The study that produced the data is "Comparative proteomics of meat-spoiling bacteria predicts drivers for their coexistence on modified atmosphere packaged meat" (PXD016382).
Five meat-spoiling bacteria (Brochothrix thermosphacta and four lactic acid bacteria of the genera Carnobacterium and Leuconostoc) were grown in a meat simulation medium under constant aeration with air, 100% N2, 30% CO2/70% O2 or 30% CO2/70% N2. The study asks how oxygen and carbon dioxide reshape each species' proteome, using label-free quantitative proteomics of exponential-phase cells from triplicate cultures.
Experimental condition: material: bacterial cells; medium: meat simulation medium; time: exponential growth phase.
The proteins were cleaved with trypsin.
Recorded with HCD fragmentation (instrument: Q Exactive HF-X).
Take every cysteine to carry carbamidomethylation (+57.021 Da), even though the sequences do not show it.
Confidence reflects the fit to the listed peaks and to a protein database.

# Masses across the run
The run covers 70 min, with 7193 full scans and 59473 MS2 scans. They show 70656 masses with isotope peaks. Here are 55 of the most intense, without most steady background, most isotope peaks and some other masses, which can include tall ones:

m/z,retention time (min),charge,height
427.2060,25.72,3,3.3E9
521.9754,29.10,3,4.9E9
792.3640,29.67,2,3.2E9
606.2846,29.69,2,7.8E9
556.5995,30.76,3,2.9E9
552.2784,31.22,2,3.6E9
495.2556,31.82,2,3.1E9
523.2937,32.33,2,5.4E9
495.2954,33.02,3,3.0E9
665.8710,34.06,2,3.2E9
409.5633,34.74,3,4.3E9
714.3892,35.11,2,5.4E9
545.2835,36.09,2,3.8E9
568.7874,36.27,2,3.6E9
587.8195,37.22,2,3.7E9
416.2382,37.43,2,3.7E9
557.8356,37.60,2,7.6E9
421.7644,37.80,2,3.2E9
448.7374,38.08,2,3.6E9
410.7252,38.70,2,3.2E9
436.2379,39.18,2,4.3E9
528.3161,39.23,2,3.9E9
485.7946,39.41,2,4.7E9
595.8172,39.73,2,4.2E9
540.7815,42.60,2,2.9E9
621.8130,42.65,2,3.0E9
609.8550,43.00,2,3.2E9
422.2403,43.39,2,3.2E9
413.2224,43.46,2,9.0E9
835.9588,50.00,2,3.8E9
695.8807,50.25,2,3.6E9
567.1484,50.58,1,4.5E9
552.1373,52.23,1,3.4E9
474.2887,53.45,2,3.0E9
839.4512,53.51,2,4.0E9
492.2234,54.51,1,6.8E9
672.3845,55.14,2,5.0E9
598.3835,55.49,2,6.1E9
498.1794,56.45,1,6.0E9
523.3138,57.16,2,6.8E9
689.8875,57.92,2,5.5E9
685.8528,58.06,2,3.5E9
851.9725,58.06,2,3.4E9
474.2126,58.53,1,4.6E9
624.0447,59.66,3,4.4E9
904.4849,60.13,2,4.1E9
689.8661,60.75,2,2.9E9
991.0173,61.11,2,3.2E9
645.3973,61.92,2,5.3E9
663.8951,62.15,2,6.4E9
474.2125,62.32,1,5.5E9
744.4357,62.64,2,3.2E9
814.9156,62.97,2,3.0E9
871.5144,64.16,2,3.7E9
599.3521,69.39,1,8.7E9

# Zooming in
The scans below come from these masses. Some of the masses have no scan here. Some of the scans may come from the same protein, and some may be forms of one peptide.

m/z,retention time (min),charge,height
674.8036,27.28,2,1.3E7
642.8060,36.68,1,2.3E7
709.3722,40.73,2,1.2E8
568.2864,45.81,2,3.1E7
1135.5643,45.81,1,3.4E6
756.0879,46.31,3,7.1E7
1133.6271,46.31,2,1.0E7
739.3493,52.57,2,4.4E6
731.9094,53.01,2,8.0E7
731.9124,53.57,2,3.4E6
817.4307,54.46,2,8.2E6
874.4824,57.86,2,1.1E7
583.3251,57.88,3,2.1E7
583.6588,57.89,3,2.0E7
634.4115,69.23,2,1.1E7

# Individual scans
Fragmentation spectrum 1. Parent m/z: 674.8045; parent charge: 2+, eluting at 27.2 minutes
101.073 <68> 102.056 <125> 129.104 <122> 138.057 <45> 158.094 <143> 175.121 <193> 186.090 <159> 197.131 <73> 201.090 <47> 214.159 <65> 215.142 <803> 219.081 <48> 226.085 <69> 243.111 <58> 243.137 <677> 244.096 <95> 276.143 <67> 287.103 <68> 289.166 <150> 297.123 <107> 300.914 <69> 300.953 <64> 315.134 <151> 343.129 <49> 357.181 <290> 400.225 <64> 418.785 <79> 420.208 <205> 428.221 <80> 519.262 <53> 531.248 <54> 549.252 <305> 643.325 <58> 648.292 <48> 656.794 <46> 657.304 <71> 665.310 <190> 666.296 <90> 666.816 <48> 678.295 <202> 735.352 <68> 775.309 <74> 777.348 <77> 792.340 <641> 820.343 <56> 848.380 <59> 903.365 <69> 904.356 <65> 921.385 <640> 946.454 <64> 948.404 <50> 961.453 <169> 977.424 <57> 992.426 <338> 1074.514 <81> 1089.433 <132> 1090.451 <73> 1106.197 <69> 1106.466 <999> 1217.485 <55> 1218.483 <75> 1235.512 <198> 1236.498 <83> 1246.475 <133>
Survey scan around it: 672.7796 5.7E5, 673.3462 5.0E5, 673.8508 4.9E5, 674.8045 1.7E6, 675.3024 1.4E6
Fragment matches:
102.056  imm. E
158.094  y1-NH3+
175.121  y1+
186.090  NA internal
201.090  AE internal
215.142  a2+
226.085  EN-H2O internal
243.137  b2+
244.096  EN internal
289.166  y2+
297.123  ENA-H2O internal
315.134  ENA internal
357.181  b3+
400.225  a4+
420.208  y3+
428.221  b4+
549.252  y4+
678.295  y5+
775.309  y6-NH3+
792.340  y6+
904.356  y7-NH3+
921.385  y7+
992.426  y8+
1089.433  y9-NH3+
1106.466  y9+
1218.483  y10-NH3+
1235.512  y10+
Peptide: IENAENEEMNR [0.99]

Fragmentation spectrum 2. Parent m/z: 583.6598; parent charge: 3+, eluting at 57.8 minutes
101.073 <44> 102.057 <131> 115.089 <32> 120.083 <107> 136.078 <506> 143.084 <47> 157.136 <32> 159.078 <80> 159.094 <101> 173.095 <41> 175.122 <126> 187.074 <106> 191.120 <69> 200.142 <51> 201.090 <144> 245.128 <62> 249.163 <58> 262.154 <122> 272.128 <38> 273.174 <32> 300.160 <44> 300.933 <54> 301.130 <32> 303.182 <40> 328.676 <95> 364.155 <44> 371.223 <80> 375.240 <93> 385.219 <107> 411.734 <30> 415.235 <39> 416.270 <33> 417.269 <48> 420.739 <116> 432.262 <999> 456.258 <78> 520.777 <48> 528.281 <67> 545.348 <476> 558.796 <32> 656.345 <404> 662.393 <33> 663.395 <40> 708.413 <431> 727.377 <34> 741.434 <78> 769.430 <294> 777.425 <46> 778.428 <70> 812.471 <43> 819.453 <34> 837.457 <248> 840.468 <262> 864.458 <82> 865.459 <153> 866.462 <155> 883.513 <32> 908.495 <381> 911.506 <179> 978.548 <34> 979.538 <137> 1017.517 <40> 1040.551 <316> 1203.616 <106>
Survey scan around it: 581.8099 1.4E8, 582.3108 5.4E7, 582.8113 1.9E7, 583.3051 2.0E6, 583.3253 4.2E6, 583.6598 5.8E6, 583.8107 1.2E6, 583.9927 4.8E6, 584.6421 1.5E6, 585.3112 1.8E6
Fragment matches:
101.073  imm. Q
102.057  a1+
115.089  AA-CO internal
136.078  imm. Y
143.084  AA internal
173.095  AE-CO internal
175.122  y1+
191.120  b3-H2O++
201.090  AE internal
245.128  y2-NH3+
262.154  y2+
272.128  AAE internal
273.174  y5++
328.676  b5++
364.155  AEY internal
375.240  y3+
385.219  b6++
411.734  b7-H2O++
415.235  y4-NH3+
420.739  b7++
432.262  y4+
456.258  b8++
520.777  b9++
528.281  b4+
545.348  y5+
656.345  b5+
708.413  y6+
741.434  a6+
769.430  b6+
812.471  a7+
819.453  y7-H2O+
837.457  y7+
840.468  b7+
883.513  a8+
908.495  y8+
911.506  b8+
979.538  y9+
1040.551  b9+
1203.616  b10+
Peptide: ERLEQLAAEYLGISR via the M+1 peak [0.98]

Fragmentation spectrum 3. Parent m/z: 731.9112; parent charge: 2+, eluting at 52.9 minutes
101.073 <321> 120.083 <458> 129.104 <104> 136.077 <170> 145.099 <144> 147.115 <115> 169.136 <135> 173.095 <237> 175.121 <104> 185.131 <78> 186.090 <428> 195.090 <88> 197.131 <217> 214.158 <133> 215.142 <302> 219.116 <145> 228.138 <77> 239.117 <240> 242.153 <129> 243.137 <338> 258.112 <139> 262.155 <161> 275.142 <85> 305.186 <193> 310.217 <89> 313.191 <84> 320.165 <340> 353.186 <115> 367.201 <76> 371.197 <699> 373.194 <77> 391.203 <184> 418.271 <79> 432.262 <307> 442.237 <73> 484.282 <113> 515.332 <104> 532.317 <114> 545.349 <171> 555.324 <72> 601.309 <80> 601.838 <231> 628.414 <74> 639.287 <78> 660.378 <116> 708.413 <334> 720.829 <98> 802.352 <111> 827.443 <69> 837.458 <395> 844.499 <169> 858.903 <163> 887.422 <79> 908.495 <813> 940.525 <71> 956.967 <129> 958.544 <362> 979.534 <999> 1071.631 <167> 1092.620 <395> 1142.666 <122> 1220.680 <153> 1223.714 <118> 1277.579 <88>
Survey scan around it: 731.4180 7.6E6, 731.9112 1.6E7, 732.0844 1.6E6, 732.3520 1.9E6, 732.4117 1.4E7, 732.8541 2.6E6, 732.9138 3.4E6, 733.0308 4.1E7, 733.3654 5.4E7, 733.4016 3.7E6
Fragment matches:
101.073  imm. Q
136.077  imm. Y
175.121  y1+
185.131  LA internal
214.158  QL-CO internal
215.142  a2+
242.153  QL internal
243.137  b2+
258.112  EQ internal
262.155  y2+
313.191  QLA internal
353.186  b3-H2O+
371.197  b3+
432.262  y4+
442.237  EQLA internal
484.282  b4+
545.349  y5+
555.324  b5+
601.838  y11-H2O++
708.413  y6+
837.458  y7+
908.495  y8+
979.534  y9+
1092.620  y10+
1220.680  y11+
Peptide: LEQLAAEYLGISR [0.99]
Looks chimeric with: TAFALNIAQNIGTK (2+), giving y1+ 147.115, b2+ 173.095, y3+ 305.186, b3+ 320.165, b4+ 391.203, y4+ 418.271, y5+ 532.317, y6+ 660.378, y8+ 844.499, y9+ 958.544, y10+ 1071.631, y11+ 1142.666

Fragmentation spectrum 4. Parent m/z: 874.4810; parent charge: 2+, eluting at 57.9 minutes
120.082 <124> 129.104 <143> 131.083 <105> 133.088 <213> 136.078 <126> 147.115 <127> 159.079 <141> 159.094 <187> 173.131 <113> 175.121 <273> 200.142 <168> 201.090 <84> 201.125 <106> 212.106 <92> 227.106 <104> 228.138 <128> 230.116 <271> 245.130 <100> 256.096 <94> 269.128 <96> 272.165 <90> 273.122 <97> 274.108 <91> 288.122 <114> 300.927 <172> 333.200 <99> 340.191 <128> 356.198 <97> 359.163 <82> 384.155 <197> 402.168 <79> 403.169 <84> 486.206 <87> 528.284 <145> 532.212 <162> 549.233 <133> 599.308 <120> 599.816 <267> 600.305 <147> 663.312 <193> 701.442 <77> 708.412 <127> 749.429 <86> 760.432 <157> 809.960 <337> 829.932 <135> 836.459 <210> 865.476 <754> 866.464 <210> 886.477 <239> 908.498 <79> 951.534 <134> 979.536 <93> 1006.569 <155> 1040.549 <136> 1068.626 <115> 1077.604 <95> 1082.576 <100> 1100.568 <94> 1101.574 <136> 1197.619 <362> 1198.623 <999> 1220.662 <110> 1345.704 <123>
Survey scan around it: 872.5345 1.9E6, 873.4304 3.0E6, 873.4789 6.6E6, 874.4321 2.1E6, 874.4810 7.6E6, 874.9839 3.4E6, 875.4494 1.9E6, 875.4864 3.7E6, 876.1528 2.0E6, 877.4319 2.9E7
Relative to scan 3, this peptide measures about 285.14 Da heavier. Shared peaks include scan 3's y1+, y6+, y8+ and y9+. Moved by the same mass: that scan's b2+ to 528.284 (b4+ here).
Fragment matches:
136.078  imm. Y
175.121  y1+
245.130  y2-NH3+
269.128  b2-NH3+
528.284  b4+
708.412  y6+
809.960  y14++
865.476  p-H2O++
908.498  y8+
979.536  y9+
1040.549  b9+
Peptide: ERLEQLAAEYLGISR [0.90]

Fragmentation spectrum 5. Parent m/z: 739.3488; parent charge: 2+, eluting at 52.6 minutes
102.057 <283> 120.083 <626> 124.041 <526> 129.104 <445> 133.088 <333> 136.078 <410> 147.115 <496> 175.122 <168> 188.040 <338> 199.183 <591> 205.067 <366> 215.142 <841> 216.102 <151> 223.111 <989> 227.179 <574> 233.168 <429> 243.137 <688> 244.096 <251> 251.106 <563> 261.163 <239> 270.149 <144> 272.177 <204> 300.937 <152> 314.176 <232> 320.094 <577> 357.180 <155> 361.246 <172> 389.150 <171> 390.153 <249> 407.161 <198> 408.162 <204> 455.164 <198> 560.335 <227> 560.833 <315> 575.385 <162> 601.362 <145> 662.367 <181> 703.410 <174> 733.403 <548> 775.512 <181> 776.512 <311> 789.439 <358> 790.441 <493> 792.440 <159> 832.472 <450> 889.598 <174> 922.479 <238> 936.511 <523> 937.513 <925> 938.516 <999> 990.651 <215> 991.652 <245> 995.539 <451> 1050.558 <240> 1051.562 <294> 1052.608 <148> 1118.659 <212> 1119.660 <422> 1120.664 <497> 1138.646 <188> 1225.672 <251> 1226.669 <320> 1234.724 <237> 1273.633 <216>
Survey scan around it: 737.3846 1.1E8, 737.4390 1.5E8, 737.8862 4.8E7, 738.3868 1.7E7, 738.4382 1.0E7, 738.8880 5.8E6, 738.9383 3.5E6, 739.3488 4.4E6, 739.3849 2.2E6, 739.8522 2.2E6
Fragment matches:
102.057  imm. E
129.104  y1-H2O+
136.078  imm. Y
147.115  y1+
205.067  b2+
320.094  b3+
662.367  y6+
733.403  y7+
832.472  y8+
995.539  y9+
1273.633  y11+
Peptide: GM[+15.9949]DYYVAMEAALK [0.99]

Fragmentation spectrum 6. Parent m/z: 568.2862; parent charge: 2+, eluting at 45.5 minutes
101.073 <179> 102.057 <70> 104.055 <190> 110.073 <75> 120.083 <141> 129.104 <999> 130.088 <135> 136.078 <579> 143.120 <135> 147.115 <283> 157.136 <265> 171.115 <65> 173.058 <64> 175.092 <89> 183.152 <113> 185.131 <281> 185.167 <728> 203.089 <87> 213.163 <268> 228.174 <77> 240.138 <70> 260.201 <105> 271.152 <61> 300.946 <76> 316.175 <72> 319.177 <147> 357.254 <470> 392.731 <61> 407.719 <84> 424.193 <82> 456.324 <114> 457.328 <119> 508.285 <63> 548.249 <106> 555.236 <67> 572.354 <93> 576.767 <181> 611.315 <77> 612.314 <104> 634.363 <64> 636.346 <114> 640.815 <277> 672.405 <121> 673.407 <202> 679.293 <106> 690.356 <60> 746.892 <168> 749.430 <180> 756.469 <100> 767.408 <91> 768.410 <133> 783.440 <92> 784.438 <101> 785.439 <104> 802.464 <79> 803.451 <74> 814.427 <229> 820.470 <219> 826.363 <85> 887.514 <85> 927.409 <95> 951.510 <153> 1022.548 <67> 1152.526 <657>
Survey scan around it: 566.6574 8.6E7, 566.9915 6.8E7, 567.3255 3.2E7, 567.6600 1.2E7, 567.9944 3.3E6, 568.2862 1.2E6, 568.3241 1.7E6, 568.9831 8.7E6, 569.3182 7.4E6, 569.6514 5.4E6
Fragment matches:
104.055  imm. M
130.088  y1-NH3+
136.078  imm. Y
147.115  y1+
260.201  y2+
407.719  y6++
814.427  y6+
Peptide: GTYPYYMLK [0.90]

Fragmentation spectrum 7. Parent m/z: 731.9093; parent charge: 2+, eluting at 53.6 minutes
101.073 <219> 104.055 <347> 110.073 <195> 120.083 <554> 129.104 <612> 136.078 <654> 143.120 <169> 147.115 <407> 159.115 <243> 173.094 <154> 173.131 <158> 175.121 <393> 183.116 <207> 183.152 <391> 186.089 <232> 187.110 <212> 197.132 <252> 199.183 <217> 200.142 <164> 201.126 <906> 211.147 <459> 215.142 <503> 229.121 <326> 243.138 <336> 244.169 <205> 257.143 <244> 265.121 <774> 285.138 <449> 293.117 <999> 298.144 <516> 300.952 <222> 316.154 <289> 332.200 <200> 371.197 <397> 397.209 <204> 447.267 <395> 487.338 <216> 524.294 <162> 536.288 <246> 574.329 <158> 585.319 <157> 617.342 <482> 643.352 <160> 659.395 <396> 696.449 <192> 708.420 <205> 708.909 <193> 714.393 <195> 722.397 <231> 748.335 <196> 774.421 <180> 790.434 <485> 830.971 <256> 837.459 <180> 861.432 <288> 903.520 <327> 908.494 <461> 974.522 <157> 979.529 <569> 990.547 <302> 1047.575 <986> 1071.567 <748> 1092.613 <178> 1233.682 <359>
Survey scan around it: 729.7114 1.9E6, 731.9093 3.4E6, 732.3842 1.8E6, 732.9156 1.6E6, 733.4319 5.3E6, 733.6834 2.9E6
The same precursor as scan 3. Shared peaks include scan 3's b2+, b3+, y1+, y6+, y7+, y8+, y9+ and y10+.
Fragment matches:
101.073  imm. Q
136.078  imm. Y
175.121  y1+
215.142  a2+
243.138  b2+
371.197  b3+
708.420  y6+
837.459  y7+
908.494  y8+
979.529  y9+
1071.567  b10-NH3+
1092.613  y10+
Peptide: LEQLAAEYLGISR [0.99]

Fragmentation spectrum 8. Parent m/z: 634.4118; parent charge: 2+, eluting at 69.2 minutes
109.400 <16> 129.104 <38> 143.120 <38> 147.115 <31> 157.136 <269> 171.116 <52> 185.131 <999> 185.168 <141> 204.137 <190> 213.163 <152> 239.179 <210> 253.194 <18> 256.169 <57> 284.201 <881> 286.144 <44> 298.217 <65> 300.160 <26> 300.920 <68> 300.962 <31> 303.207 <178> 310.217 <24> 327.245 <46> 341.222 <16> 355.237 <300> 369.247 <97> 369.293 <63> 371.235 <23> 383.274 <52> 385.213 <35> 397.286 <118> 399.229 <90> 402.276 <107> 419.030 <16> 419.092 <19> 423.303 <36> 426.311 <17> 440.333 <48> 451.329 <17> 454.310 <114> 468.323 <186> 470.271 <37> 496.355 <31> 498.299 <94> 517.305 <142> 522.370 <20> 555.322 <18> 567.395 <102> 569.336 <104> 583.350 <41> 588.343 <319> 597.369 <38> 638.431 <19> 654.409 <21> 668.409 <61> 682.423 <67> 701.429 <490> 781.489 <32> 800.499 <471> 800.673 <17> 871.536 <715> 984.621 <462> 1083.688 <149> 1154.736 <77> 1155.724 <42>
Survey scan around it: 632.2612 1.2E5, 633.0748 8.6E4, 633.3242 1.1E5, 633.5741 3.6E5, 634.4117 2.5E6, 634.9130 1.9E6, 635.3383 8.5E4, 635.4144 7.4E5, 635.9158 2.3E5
Fragment matches:
129.104  y1-H2O+
143.120  AV-CO internal
147.115  y1+
157.136  a2+
171.116  AV internal
185.131  b2+
185.168  VL-CO internal
204.137  y2+
213.163  VL internal
256.169  VVG internal
284.201  b3+
286.144  ADV internal
300.160  LAD internal
303.207  y3+
355.237  AVLA internal
369.293  a4+
383.274  VLAV internal
385.213  ADVV internal
397.286  b4+
399.229  VLAD internal
402.276  y4+
468.323  b5+
517.305  y5+
567.395  b6+
588.343  y6+
701.429  y7+
800.499  y8+
871.536  y9+
984.621  y10+
1083.688  y11+
1154.736  y12+
Peptide: IAVLAVLADVVGK [0.99]

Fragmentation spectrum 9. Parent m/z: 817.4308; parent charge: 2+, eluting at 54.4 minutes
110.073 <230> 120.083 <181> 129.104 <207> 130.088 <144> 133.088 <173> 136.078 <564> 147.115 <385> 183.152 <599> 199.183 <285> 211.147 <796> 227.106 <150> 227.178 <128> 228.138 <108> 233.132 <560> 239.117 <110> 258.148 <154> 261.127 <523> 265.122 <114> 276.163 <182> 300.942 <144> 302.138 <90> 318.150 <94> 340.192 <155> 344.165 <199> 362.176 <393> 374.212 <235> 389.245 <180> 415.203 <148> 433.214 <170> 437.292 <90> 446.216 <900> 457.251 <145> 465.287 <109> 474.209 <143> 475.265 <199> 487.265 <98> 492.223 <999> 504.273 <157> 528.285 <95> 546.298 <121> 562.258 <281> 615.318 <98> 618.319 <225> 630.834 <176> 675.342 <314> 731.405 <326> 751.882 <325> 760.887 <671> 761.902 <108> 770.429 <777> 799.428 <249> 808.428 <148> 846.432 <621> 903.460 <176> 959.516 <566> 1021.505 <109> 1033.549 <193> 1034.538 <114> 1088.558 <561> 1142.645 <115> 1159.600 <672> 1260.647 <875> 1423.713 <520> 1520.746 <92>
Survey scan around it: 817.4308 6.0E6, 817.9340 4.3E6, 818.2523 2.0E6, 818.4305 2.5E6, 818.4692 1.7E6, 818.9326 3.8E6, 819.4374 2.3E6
Fragment matches:
129.104  y1-H2O+
130.088  y1-NH3+
136.078  imm. Y
147.115  y1+
183.152  a2+
211.147  b2+
228.138  LN internal
233.132  PY-CO internal
258.148  y2-H2O+
261.127  PY internal
265.122  YT internal
302.138  TAE internal
344.165  PYT-H2O internal
362.176  PYT internal
374.212  b3+
389.245  y3+
415.203  y7-NH3++
433.214  PYTA internal
457.251  b4-H2O+
475.265  b4+
504.273  y4+
528.285  b5-H2O+
546.298  b5+
562.258  PYTAE internal
618.319  y5+
630.834  y11++
675.342  b6+
731.405  y6+
751.882  y13-H2O++
760.887  y13++
808.428  p-H2O++
846.432  y7+
903.460  b8+
959.516  y8+
1088.558  y9+
1159.600  y10+
1260.647  y11+
1423.713  y12+
Peptide: LPYTAEIDLNDLEK [0.99]

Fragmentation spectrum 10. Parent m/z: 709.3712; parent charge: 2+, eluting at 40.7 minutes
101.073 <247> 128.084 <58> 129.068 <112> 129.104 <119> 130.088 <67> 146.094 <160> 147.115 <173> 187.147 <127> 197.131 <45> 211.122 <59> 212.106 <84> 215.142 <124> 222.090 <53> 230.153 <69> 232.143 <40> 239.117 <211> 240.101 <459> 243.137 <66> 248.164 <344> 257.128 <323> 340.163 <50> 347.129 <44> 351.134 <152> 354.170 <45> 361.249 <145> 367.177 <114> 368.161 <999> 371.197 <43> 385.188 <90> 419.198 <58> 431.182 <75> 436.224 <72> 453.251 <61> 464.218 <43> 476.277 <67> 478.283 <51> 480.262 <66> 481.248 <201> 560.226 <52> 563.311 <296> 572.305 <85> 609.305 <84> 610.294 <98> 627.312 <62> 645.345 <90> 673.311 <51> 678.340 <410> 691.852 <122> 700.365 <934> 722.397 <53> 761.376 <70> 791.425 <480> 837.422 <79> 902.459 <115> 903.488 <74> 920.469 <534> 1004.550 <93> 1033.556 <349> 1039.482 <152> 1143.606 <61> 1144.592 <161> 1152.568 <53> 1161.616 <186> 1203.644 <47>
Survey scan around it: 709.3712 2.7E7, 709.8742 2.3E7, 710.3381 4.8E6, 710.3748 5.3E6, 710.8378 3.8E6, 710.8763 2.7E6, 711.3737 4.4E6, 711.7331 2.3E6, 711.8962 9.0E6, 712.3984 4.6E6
Fragment matches:
101.073  a1+
129.104  y1-H2O+
130.088  y1-NH3+
147.115  y1+
187.147  IT-CO internal
197.131  IT-H2O internal
215.142  IT internal
230.153  y2-H2O+
239.117  b2-H2O+
240.101  b2-NH3+
243.137  LE internal
248.164  y2+
257.128  b2+
361.249  y3+
367.177  b3-H2O+
368.161  b3-NH3+
371.197  QLE internal
385.188  b3+
431.182  IDSD internal
476.277  y4+
480.262  b4-H2O+
481.248  b4-NH3+
563.311  y5+
572.305  y10-H2O++
609.305  b5-H2O+
610.294  b5-NH3+
627.312  b5+
645.345  y11++
678.340  y6+
700.365  p-H2O++
722.397  b6-H2O+
791.425  y7+
837.422  b7-H2O+
902.459  y8-H2O+
920.469  y8+
1033.556  y9+
1039.482  b9-H2O+
1143.606  y10-H2O+
1144.592  y10-NH3+
1152.568  b10-H2O+
1161.616  y10+
Peptide: QQQLEIDSDITK [0.99]

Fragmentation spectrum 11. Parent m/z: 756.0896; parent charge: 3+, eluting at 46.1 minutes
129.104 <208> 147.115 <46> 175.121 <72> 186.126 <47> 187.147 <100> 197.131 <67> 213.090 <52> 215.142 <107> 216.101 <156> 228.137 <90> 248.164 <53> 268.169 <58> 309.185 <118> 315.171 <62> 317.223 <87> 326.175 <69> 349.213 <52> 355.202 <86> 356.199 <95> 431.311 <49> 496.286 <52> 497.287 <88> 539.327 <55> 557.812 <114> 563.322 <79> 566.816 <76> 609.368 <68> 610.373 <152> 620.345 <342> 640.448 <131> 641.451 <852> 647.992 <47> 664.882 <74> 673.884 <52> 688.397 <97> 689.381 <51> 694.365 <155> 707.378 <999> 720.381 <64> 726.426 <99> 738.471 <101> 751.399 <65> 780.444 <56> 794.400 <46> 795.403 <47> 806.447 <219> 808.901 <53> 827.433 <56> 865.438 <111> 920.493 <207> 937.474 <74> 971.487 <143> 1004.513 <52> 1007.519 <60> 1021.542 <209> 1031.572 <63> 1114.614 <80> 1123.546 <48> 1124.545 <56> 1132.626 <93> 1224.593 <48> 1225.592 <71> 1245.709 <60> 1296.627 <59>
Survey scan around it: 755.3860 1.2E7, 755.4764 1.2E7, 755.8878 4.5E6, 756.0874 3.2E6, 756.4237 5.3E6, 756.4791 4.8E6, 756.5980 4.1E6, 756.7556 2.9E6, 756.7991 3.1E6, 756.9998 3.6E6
Fragment matches:
175.121  y1+
187.147  TL-CO internal
197.131  TL-H2O internal
215.142  TL internal
216.101  TN internal
228.137  b2+
315.171  TNV internal
356.199  b3+
557.812  b10-H2O++
563.322  y5+
566.816  b10++
620.345  y6+
664.882  b12-H2O++
673.884  b12++
707.378  y7+
720.381  b6+
780.444  b14++
806.447  y8+
920.493  y9+
1004.513  y10-NH3+
1021.542  y10+
1031.572  b9+
1114.614  b10-H2O+
1132.626  b10+
1245.709  b11+
Peptide: INQLNHPTLTITNVSGSTLSR [0.99]

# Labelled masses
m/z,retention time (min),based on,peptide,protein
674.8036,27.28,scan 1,IENAENEEMNR,glmS
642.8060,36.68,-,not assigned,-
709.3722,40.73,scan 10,QQQLEIDSDITK,glmS
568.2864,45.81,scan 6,GTYPYYMLK,glmS
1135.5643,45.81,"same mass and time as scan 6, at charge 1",GTYPYYMLK,glmS
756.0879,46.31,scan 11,INQLNHPTLTITNVSGSTLSR,glmS
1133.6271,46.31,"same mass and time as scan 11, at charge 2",INQLNHPTLTITNVSGSTLSR,glmS
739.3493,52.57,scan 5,GM[+15.9949]DYYVAMEAALK,glmS
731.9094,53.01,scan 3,LEQLAAEYLGISR,glmS
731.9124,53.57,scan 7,LEQLAAEYLGISR,glmS
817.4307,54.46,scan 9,LPYTAEIDLNDLEK,glmS
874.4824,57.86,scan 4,ERLEQLAAEYLGISR,glmS
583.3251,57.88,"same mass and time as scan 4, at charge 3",ERLEQLAAEYLGISR,glmS
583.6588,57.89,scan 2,ERLEQLAAEYLGISR via the M+1 peak,glmS
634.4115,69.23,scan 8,IAVLAVLADVVGK,glmS

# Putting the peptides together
- Scans 1, 2, 3, 4, 5, 6, 7, 8, 9, 10 and 11: 9 peptides of Glutamine--fructose-6-phosphate aminotransferase [isomerizing] (glmS, A0A5F0MH84). These scans cover residues 222-255, 275-286, 361-381, 407-419, 448-462 and 470-482 of its 601 residues.